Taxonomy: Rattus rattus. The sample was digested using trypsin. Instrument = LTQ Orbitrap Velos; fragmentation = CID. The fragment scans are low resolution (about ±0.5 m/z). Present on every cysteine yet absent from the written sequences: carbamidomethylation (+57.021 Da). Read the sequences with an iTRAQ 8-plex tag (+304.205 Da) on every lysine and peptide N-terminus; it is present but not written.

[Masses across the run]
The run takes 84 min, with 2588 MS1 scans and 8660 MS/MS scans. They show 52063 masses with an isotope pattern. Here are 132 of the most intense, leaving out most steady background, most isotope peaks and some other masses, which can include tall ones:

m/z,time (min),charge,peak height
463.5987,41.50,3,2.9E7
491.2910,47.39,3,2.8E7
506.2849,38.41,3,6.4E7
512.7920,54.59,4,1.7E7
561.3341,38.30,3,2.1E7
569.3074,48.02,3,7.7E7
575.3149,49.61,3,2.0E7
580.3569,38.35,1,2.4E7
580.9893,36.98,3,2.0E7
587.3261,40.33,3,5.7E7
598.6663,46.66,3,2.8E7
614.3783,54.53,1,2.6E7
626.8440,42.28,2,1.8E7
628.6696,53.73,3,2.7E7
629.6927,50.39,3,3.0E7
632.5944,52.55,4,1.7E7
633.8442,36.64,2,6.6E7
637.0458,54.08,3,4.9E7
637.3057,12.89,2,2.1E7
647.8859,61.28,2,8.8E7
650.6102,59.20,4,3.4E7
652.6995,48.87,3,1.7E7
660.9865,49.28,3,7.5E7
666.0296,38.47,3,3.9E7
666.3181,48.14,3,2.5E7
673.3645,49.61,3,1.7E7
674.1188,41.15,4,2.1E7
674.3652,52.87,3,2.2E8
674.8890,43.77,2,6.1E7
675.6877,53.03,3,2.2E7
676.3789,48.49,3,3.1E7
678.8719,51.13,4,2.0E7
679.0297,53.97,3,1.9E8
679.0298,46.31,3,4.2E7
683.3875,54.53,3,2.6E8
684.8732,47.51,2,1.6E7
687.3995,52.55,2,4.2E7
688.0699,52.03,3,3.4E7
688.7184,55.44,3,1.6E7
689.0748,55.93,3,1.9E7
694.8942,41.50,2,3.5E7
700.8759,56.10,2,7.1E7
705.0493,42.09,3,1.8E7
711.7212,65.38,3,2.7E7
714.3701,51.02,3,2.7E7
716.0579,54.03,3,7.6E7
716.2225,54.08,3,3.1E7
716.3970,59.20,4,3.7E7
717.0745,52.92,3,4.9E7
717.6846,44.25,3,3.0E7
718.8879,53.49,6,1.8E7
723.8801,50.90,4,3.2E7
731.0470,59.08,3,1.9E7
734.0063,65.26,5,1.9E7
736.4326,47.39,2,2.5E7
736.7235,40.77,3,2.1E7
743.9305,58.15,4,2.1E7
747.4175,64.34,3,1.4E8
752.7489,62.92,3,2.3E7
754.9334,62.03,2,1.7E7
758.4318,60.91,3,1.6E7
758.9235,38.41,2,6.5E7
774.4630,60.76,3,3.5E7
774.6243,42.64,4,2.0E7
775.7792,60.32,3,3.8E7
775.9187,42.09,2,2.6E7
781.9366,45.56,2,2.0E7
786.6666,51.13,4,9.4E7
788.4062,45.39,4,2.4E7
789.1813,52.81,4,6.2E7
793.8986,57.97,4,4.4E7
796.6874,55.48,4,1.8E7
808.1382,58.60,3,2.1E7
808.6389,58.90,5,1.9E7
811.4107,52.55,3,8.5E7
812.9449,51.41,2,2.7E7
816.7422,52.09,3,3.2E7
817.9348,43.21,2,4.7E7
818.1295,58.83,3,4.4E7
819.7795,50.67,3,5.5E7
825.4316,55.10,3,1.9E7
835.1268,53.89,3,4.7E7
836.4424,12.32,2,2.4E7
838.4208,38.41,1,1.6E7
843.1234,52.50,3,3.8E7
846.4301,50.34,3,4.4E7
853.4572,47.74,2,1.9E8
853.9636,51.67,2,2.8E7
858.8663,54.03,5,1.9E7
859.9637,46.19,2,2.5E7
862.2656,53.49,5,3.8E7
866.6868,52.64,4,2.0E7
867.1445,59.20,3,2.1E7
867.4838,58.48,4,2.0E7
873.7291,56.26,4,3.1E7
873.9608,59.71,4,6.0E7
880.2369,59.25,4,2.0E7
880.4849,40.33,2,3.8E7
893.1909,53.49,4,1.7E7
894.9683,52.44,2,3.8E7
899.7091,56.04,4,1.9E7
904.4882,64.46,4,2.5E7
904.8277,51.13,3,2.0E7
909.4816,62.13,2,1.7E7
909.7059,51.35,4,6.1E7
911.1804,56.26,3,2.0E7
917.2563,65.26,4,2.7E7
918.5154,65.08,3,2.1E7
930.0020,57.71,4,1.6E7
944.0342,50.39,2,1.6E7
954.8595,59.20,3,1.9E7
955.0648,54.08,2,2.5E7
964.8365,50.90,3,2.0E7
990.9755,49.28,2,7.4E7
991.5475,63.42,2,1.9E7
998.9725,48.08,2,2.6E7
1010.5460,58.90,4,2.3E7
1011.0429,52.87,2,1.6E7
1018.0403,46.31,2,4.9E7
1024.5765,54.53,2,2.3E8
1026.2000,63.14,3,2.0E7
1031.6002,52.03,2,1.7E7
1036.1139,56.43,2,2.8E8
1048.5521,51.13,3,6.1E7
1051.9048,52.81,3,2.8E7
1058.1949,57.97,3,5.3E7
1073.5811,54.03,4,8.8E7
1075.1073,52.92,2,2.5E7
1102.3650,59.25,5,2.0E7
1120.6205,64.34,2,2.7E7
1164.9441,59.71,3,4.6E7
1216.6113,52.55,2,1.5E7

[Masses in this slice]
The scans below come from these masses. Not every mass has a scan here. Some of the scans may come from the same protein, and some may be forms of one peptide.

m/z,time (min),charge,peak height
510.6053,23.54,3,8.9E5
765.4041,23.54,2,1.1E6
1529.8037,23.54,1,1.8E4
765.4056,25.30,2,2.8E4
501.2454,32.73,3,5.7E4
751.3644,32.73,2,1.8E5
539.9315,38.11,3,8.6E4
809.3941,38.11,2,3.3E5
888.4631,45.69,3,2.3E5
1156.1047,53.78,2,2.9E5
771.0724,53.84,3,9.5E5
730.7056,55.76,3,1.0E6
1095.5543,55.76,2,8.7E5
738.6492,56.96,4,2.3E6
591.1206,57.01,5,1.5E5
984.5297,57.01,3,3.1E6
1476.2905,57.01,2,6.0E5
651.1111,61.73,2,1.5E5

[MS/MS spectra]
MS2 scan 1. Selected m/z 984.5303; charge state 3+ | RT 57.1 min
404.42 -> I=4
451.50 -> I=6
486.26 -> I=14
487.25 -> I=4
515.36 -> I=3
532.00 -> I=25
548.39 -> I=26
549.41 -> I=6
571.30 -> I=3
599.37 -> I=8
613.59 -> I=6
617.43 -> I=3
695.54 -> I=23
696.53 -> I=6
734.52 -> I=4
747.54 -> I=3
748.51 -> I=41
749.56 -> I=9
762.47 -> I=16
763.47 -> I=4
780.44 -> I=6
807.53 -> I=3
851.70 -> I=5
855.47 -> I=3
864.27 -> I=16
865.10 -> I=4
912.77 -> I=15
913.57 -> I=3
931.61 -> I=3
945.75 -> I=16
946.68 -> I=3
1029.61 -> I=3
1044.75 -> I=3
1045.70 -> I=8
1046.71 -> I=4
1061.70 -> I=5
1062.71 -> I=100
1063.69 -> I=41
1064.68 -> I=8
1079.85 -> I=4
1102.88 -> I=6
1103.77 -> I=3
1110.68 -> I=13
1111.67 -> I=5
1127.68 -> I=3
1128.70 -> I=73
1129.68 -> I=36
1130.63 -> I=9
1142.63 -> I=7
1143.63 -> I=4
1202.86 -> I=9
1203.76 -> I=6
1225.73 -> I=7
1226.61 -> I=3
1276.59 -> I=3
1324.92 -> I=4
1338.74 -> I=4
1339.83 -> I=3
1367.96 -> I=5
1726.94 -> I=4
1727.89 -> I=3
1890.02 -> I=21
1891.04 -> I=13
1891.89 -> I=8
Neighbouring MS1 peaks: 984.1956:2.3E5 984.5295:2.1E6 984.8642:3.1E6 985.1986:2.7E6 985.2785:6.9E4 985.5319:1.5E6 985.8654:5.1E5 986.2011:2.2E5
Candidates, best first: {"VQTDPPSVPICDLYPNGVFPK": "high, 99%"}
Source protein: Methionine aminopeptidase 2 (Metap2, P38062, Rattus norvegicus)
Interpreted peaks: y7 at 1062.71, b8 at 1128.70, y7 isotope at 1063.69, b4 at 748.51, b8 isotope at 1129.68, y2 at 548.39, y7^2 at 532.00, y3 at 695.54, b14 at 1890.02, y12^2 or b13^2 at 864.27, b14^2 at 945.75, y13^2 at 912.77, b8-18 at 1110.68, b14 isotope at 1891.04, b4 isotope at 749.56, b19^2 at 1202.86, y2 isotope at 549.41, y17^2 at 1102.88, y1 at 451.50, y3 isotope at 696.53, y5 at 851.70, b17^2 at 1079.85, b1 at 404.42, b7 at 1029.61, y7-18 at 1044.75

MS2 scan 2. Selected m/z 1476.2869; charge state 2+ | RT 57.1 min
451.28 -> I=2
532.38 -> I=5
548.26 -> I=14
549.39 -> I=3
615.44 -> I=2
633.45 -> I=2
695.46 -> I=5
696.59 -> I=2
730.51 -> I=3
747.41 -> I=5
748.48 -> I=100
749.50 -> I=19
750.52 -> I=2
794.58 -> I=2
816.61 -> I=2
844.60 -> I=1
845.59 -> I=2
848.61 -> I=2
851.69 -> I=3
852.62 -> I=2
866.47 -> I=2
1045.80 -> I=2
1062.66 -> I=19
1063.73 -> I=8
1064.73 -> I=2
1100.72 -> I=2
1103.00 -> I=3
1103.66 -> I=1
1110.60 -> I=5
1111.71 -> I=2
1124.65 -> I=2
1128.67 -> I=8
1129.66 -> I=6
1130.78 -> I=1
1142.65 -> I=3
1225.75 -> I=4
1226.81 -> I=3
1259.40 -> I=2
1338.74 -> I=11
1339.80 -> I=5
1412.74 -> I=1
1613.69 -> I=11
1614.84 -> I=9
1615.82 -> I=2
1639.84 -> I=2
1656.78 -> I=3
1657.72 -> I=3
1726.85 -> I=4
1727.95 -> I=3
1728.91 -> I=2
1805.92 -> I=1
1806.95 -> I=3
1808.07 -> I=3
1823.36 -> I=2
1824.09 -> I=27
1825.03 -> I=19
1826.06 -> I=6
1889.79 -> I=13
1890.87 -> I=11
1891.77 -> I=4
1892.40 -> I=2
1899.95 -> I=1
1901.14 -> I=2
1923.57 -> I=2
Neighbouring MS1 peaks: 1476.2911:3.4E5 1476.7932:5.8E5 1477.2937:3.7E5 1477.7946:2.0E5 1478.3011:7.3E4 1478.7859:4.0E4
Same neutral mass as scan 1, in a different charge state and at about the same time. The peaks in common include scan 1's b4, b8, b14, y1, y2, y3, y5 and y7.
Candidates, best first: {"VQTDPPSVPICDLYPNGVFPK": "high, 99%"}
Source protein: Methionine aminopeptidase 2 (Metap2, P38062, Rattus norvegicus)
Interpreted peaks: b4 at 748.48, y13 at 1824.09, b4 isotope at 749.50, y7 at 1062.66, y13 isotope at 1825.03, y2 at 548.26, b14 at 1889.79, y9 or b10 at 1338.74, b14 isotope at 1890.87, y11 or b12 at 1613.69, y7 isotope at 1063.73, b8 at 1128.67, b8 isotope at 1129.66, y3 at 695.46, b2 at 532.38, b8-18 at 1110.60, y2 isotope at 549.39, y5 at 851.69, y13-17 at 1806.95, y13-17 isotope at 1808.07, b4-18 at 730.51, y1 at 451.28, b3-18 at 615.44, b3 at 633.45, y5 isotope at 852.62, y3 isotope at 696.59, y4 at 794.58

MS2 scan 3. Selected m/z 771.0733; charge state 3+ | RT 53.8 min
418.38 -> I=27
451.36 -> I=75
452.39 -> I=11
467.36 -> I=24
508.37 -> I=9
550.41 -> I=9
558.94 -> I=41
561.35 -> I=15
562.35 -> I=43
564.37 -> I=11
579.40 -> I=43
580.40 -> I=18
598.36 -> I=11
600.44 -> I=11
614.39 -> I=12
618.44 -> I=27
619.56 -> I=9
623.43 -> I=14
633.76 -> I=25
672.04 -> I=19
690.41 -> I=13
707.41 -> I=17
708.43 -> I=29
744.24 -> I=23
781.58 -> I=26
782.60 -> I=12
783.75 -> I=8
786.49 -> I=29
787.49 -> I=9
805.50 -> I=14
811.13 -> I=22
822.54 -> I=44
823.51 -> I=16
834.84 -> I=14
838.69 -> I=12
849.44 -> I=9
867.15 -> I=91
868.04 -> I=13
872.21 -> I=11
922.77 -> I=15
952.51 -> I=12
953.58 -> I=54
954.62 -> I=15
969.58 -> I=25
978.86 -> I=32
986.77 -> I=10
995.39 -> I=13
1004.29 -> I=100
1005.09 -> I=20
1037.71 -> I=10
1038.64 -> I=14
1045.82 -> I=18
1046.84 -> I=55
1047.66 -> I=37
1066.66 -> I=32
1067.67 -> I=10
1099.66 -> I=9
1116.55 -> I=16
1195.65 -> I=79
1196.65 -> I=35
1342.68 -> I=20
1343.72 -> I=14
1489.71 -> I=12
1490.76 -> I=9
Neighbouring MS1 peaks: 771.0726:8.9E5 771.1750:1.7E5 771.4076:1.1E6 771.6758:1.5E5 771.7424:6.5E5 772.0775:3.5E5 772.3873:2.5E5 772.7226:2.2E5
Candidates, best first: {"LSIYGDLEFM(+15.99)NEQK": "high, 99%"}
Source protein: Transmembrane protein 59 (Tmem59, D3ZTP3, Rattus norvegicus)
Interpreted peaks: b12^2 at 867.15, b8 at 1195.65, y1 at 451.36, b6 at 953.58, y4 at 822.54, y2 at 579.40, y2-17 at 562.35, y6^2 at 558.94, b8 isotope at 1196.65, b7 at 1066.66, y3 at 708.43, b3 at 618.44, b1 at 418.38, b4 at 781.58, y5 at 969.58, b9 at 1342.68, b9^2 at 672.04, y2 isotope at 580.40, y6 at 1116.55, y4 isotope at 823.51, b6 isotope at 954.62, y7^2 at 623.43, y4-17 at 805.50, b9 isotope at 1343.72, y3-18 at 690.41, b10 at 1489.71, b5 or y11-18^2 at 838.69, y5-17 at 952.51, y7-18^2 at 614.39, b4 isotope at 782.60, b3-18 at 600.44, y1 isotope at 452.39, b8^2 at 598.36, b7 isotope at 1067.67, b10 isotope at 1490.76, b3 isotope at 619.56

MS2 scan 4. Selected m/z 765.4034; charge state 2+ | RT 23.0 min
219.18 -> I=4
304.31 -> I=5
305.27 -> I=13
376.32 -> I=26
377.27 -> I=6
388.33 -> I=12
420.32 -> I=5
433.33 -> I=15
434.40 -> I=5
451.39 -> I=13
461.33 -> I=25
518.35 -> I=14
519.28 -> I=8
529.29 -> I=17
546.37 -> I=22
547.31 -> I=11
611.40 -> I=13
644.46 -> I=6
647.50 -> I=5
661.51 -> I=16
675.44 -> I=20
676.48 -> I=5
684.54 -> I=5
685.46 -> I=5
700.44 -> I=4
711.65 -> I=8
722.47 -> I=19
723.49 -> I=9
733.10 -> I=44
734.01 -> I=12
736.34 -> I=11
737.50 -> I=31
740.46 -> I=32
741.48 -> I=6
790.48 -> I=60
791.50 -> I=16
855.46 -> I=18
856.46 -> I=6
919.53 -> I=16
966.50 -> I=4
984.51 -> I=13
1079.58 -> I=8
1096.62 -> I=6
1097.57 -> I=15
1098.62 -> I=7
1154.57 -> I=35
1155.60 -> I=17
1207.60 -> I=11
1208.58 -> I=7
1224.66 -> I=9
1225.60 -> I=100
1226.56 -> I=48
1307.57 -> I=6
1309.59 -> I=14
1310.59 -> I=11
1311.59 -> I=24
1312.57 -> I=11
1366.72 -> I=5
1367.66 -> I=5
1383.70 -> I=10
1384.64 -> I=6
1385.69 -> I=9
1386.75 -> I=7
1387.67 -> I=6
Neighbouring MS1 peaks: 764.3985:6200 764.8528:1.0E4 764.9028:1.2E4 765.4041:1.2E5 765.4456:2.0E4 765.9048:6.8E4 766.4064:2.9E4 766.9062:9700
Candidates, best first: {"AGLEDECK": "high, 99%"}
Source protein: MIA SH3 domain ER export factor 3 (Mia3, A0ABK0LMS4, Rattus norvegicus)
Interpreted peaks: b5 at 790.48, y7 at 1154.57, y3 at 740.46, b1 at 376.32, b3 at 546.37, b4 at 675.44, y3-18 at 722.47, y4 at 855.46, y7 isotope at 1155.60, b6 at 919.53, b5 isotope at 791.50, b2 at 433.33, y6 at 1097.57, a3 at 518.35, y5 at 984.51, y1 at 451.39, y2 at 611.40, y3-18 isotope at 723.49, b7 at 1079.58, y6 isotope at 1098.62, y4 isotope at 856.46, b1 isotope at 377.27, y3 isotope at 741.48, b4 isotope at 676.48, a4 at 647.50, y5-18 at 966.50

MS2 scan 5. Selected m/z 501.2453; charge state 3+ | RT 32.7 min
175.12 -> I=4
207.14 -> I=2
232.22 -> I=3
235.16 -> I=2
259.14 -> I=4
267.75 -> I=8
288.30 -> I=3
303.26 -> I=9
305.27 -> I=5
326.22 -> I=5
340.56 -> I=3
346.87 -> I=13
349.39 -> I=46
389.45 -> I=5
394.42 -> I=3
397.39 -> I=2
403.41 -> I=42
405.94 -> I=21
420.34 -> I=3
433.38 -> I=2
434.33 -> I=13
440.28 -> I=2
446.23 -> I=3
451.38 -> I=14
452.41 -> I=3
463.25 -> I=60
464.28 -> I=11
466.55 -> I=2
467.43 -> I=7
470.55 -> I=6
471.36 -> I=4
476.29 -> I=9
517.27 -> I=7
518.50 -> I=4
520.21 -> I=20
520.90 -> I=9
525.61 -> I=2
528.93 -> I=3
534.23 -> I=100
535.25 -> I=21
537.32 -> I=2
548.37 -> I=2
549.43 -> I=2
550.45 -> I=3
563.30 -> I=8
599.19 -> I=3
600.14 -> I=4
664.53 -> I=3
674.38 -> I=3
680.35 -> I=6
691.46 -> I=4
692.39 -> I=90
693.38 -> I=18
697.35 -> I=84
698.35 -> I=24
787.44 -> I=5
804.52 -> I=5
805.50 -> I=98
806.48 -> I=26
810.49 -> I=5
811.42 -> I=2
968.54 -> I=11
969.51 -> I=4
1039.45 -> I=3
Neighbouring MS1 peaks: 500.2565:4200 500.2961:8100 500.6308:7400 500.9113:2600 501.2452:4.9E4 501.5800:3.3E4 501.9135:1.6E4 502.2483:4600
Candidates, best first: {"EEELYACQR": "high, 99%"}
Source protein: Transmembrane protein 59 (Tmem59, D3ZTP3, Rattus norvegicus)
Interpreted peaks: y4 at 534.23, b4 at 805.50, b3 at 692.39, y5 at 697.35, y3 at 463.25, y5^2 at 349.39, b4^2 at 403.41, b4 isotope at 806.48, y5 isotope at 698.35, y6^2 at 405.94, y4 isotope at 535.25, b6^2 at 520.21, b3 isotope at 693.38, b1 at 434.33, b3^2 at 346.87, b5 at 968.54, y3 isotope at 464.28, y2 at 303.26, b2 at 563.30, y4^2 at 267.75, y4-17 at 517.27, y5-17 at 680.35, y6 at 810.49, b4-18 at 787.44, y1 at 175.12, b5 isotope at 969.51, b3-18 at 674.38, y3-17 at 446.23, y6 isotope at 811.42

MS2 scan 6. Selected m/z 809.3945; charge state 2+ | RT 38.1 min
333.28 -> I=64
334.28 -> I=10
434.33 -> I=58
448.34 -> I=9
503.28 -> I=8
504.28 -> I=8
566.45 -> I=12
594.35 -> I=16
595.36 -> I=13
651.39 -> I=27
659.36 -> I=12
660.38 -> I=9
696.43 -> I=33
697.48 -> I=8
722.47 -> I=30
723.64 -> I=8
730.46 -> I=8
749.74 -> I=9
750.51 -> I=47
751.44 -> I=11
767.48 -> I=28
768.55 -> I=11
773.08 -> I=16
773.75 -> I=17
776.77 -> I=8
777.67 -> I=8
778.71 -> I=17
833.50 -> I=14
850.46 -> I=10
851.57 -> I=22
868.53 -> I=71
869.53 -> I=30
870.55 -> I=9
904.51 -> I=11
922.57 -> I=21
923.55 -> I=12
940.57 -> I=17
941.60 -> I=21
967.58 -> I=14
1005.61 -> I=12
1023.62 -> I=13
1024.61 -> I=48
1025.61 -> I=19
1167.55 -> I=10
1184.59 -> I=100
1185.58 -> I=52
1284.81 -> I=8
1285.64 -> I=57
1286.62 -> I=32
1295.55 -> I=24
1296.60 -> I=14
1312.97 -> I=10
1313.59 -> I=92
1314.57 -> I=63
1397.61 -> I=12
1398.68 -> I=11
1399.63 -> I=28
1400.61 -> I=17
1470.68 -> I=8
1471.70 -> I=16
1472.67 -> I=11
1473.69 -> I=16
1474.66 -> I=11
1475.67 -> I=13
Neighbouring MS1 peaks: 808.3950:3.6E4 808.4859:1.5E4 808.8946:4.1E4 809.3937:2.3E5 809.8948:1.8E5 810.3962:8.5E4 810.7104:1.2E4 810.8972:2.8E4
Candidates, best first: {"ECGVTATFDASR": "high, 99%"}
Source protein: Protein numb homolog (Numb, Q2LC84, Rattus norvegicus)
Interpreted peaks: y11 at 1184.59, y8 at 868.53, y3 at 333.28, b1 at 434.33, b9 at 1285.64, y11 isotope at 1185.58, y10 at 1024.61, b4 at 750.51, y6 at 696.43, b9 isotope at 1286.62, a4 at 722.47, y8 isotope at 869.53, y7 at 767.48, b3 at 651.39, b5 at 851.57, b6 at 922.57, y10 isotope at 1025.61, b2 at 594.35, y9 at 967.58, b5-18 at 833.50, b7 at 1023.62, y5 at 595.36, a2 at 566.45, b6 isotope at 923.55, b7-18 at 1005.61, b4 isotope at 751.44, y7 isotope at 768.55, b6-18 at 904.51, y8-18 at 850.46, y4 at 448.34, y6 isotope at 697.48

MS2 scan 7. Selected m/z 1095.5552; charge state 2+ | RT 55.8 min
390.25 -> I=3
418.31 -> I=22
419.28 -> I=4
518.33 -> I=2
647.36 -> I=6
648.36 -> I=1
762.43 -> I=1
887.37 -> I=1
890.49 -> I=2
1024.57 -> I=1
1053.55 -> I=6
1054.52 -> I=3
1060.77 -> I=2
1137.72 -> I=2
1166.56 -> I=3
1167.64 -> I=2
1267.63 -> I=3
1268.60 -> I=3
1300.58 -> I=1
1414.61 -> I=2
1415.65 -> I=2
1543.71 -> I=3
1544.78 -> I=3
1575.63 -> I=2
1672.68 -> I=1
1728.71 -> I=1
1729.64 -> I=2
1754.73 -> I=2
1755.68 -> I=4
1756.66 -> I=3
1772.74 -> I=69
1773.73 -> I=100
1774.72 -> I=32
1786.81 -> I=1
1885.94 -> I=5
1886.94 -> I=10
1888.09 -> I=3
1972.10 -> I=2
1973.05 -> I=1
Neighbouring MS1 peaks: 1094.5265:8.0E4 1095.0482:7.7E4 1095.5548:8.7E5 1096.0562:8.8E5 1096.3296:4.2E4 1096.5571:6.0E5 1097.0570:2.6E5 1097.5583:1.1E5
Candidates, best first: {"IPTCFTLYQDEITER": "high, 99%"}
Source protein: Autophagy protein 5 (Atg5, Q3MQ06, Rattus norvegicus)
Interpreted peaks: y14 at 1772.74, b1 at 418.31, b13 at 1886.94, y5 at 647.36, y8 at 1053.55, b1 isotope at 419.28, y14-17 at 1755.68, y8 isotope at 1054.52, a1 at 390.25, b13 isotope at 1888.09, y10 at 1267.63, y9 at 1166.56, b10 at 1543.71, b10 isotope at 1544.78, y10 isotope at 1268.60, y14-17 isotope at 1756.66, y7 at 890.49, y14-18 at 1754.73, y9 isotope at 1167.64, b7 at 1137.72, y4 at 518.33, y6 at 762.43, y5 isotope at 648.36, b6 at 1024.57

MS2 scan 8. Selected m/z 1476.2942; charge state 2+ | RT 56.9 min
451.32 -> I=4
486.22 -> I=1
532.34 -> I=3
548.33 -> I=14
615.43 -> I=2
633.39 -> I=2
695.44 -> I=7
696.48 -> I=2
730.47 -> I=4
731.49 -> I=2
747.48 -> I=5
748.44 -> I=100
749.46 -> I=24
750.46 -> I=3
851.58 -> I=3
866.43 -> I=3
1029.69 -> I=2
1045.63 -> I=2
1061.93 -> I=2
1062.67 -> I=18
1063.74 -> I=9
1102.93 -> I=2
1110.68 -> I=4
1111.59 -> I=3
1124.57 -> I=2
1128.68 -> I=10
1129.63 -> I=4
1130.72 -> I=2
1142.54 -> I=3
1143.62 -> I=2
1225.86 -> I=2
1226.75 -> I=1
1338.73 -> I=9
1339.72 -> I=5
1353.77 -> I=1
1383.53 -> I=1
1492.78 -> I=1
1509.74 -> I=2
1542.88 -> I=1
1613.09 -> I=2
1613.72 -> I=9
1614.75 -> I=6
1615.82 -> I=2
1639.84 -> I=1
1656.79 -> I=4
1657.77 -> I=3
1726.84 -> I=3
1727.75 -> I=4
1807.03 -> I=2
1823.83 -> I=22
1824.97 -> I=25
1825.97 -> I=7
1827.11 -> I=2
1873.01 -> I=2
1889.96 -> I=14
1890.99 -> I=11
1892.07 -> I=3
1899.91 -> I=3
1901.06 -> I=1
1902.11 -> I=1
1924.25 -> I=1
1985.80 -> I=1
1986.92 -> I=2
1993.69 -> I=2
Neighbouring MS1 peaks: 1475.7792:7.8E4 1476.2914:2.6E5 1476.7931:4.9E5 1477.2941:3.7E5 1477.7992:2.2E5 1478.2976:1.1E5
The same neutral mass as scan 1, at another charge and at about the same time. The peaks in common include scan 1's b7, b8, b14, y1, y2, y3, y5 and y7.
Candidates, best first: {"VQTDPPSVPICDLYPNGVFPK": "high, 99%"}
Source protein: Methionine aminopeptidase 2 (Metap2, P38062, Rattus norvegicus)
Interpreted peaks: b4 at 748.44, y13 isotope at 1824.97, b4 isotope at 749.46, y13 at 1823.83, y7 at 1062.67, b14 at 1889.96, y2 at 548.33, b14 isotope at 1890.99, b8 at 1128.68, y11 or b12 at 1613.72, y7 isotope at 1063.74, y9 or b10 at 1338.73, y3 at 695.44, b8-18 at 1110.68, b4-18 at 730.47, y1 at 451.32, b8 isotope at 1129.63, y5 at 851.58, b2 at 532.34, b7 at 1029.69, b3 at 633.39, b14-17 at 1873.01, y3 isotope at 696.48

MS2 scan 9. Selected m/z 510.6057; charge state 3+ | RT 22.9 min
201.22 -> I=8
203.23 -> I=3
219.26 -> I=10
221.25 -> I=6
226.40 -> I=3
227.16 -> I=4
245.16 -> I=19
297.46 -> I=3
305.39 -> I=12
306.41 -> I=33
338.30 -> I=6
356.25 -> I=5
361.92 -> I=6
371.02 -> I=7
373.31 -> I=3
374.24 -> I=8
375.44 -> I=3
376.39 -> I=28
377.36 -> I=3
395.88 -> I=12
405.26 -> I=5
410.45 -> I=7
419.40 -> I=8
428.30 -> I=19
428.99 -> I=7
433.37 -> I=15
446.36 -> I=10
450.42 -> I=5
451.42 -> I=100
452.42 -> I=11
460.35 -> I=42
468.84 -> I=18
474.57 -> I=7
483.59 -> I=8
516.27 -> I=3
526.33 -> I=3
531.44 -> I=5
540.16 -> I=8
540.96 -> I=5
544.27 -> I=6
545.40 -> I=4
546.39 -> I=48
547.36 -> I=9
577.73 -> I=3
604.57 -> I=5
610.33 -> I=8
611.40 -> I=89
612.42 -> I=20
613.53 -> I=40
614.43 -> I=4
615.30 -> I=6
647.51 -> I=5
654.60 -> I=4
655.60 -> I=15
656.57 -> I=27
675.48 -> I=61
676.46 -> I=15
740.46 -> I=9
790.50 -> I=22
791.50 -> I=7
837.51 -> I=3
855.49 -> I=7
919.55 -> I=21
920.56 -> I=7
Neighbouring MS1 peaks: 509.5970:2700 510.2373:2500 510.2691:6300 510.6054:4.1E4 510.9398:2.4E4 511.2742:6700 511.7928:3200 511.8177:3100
Same neutral mass as scan 4, in a different charge state and at about the same time. The peaks in common include that scan's b3, b4, b5, b6, y1, y2, y3 and y4.
Candidates, best first: {"AGLEDECK": "high, 99%"}
Source protein: MIA SH3 domain ER export factor 3 (Mia3, A0ABK0LMS4, Rattus norvegicus)
Interpreted peaks: y1 at 451.42, y2 at 611.40, b4 at 675.48, b3 at 546.39, b6^2 at 460.35, y2^2 at 306.41, b1 at 376.39, b5 at 790.50, b6 at 919.55, y2 isotope at 612.42, y4^2 at 428.30, b2 at 433.37, b4 isotope at 676.46, b5^2 at 395.88, y1 isotope at 452.42, b3 isotope at 547.36, y3 at 740.46, y4-18^2 at 419.40, b5 isotope at 791.50, b6 isotope at 920.56, y4 at 855.49, b4^2 at 338.30, a2 at 405.26, b1 isotope at 377.36, y4-18 at 837.51

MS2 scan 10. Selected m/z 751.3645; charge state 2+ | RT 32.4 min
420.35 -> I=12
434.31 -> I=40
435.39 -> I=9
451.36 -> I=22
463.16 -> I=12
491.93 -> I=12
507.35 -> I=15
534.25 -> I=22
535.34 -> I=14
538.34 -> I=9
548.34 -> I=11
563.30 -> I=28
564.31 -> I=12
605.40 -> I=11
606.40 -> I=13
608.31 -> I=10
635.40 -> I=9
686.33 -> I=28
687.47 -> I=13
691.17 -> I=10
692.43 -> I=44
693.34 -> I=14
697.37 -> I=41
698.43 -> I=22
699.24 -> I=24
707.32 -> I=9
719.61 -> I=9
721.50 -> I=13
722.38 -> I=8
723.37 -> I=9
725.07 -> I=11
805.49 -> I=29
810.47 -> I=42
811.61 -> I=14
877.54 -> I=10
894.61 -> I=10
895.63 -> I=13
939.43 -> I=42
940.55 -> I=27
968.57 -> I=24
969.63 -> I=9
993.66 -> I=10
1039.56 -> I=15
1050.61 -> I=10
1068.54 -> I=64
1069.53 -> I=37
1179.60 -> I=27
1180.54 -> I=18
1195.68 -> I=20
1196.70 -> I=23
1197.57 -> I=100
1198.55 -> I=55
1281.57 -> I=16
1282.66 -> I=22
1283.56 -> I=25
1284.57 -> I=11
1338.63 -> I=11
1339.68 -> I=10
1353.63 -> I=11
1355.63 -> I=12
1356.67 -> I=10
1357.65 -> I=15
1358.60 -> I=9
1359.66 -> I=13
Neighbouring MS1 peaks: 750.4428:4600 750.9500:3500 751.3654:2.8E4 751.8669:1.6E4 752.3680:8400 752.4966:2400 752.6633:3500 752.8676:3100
The same neutral mass as scan 5, at another charge and at about the same time. The peaks in common include scan 5's b2, b3, b4, b5, y3, y4, y5 and y6.
Candidates, best first: {"EEELYACQR": "high, 99%"}
Source protein: Transmembrane protein 59 (Tmem59, D3ZTP3, Rattus norvegicus)
Interpreted peaks: y8 at 1068.54, b3 at 692.43, y6 at 810.47, y7 at 939.43, y5 at 697.37, b1 at 434.31, y8 isotope at 1069.53, b4 at 805.49, b2 at 563.30, y7 isotope at 940.55, b5 at 968.57, y4 at 534.25, y5 isotope at 698.43, b6 at 1039.56, b3 isotope at 693.34, y6 isotope at 811.61, y3 at 463.16, b2 isotope at 564.31, b5 isotope at 969.63, b1 isotope at 435.39

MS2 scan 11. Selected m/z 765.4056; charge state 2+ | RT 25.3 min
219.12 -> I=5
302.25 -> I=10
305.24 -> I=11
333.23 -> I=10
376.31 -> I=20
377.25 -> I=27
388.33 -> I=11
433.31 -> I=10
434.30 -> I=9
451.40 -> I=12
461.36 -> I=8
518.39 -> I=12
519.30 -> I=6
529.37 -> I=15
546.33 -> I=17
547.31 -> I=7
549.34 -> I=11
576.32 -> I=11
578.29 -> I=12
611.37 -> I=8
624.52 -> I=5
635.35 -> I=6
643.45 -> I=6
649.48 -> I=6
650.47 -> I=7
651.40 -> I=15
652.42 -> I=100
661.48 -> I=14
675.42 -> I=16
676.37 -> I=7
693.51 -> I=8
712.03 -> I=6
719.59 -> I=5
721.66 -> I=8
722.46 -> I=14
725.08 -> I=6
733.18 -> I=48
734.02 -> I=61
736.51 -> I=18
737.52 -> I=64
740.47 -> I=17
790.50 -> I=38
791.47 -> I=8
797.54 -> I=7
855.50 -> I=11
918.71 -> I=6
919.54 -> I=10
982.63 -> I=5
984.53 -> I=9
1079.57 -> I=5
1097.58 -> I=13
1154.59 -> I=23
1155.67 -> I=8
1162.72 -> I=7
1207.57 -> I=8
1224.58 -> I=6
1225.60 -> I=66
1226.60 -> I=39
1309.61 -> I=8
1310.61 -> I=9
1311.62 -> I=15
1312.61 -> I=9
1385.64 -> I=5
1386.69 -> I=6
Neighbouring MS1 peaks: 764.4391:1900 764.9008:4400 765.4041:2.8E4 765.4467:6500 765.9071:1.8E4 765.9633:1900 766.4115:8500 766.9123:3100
Same neutral mass as scan 9, at another charge, but 2 min later. Recurring here: that scan's b3, b4, b5, b6, y1, y2, y3 and y4.
Candidates, best first: {"AGLEDECK": "high, 99%"}
Source protein: MIA SH3 domain ER export factor 3 (Mia3, A0ABK0LMS4, Rattus norvegicus)
Interpreted peaks: b5 at 790.50, y7 at 1154.59, b1 at 376.31, b3 at 546.33, y3 at 740.47, b4 at 675.42, b3-17 at 529.37, y3-18 at 722.46, y6 at 1097.58, y1 at 451.40, a3 at 518.39, y6^2 at 549.34, y4 at 855.50, b6 at 919.54, b2 at 433.31, y5 at 984.53, b5 isotope at 791.47, y7 isotope at 1155.67, y2 at 611.37, b4 isotope at 676.37, b3 isotope at 547.31

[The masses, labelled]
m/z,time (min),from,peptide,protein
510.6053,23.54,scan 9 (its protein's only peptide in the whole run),AGLEDECK,Mia3 (rests on one peptide)
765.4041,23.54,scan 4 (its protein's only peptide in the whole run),AGLEDECK,Mia3 (rests on one peptide)
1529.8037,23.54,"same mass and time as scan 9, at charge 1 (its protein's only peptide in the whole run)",AGLEDECK,Mia3 (rests on one peptide)
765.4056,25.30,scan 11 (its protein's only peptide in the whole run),AGLEDECK,Mia3 (rests on one peptide)
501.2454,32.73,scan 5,EEELYACQR,Tmem59
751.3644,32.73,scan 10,EEELYACQR,Tmem59
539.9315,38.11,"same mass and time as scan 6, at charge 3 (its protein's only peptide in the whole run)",ECGVTATFDASR,Numb (rests on one peptide)
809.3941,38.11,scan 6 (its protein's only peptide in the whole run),ECGVTATFDASR,Numb (rests on one peptide)
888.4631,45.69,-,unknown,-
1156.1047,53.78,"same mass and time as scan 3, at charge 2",LSIYGDLEFM(+15.99)NEQK,Tmem59
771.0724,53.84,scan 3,LSIYGDLEFM(+15.99)NEQK,Tmem59
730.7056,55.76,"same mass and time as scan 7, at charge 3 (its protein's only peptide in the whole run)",IPTCFTLYQDEITER,Atg5 (rests on one peptide)
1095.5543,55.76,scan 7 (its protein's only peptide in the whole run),IPTCFTLYQDEITER,Atg5 (rests on one peptide)
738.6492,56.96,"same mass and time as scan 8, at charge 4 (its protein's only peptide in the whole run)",VQTDPPSVPICDLYPNGVFPK,Metap2 (rests on one peptide)
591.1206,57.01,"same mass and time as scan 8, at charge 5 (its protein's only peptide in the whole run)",VQTDPPSVPICDLYPNGVFPK,Metap2 (rests on one peptide)
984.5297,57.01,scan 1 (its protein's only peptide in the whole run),VQTDPPSVPICDLYPNGVFPK,Metap2 (rests on one peptide)
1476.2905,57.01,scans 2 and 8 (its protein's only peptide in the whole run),VQTDPPSVPICDLYPNGVFPK,Metap2 (rests on one peptide)
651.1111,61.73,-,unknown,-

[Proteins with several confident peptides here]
- Scans 3, 5 and 10: 2 peptides of Transmembrane protein 59 (Tmem59, D3ZTP3, Rattus norvegicus). These scans cover residues 64-72 and 321-334 of its 370 residues.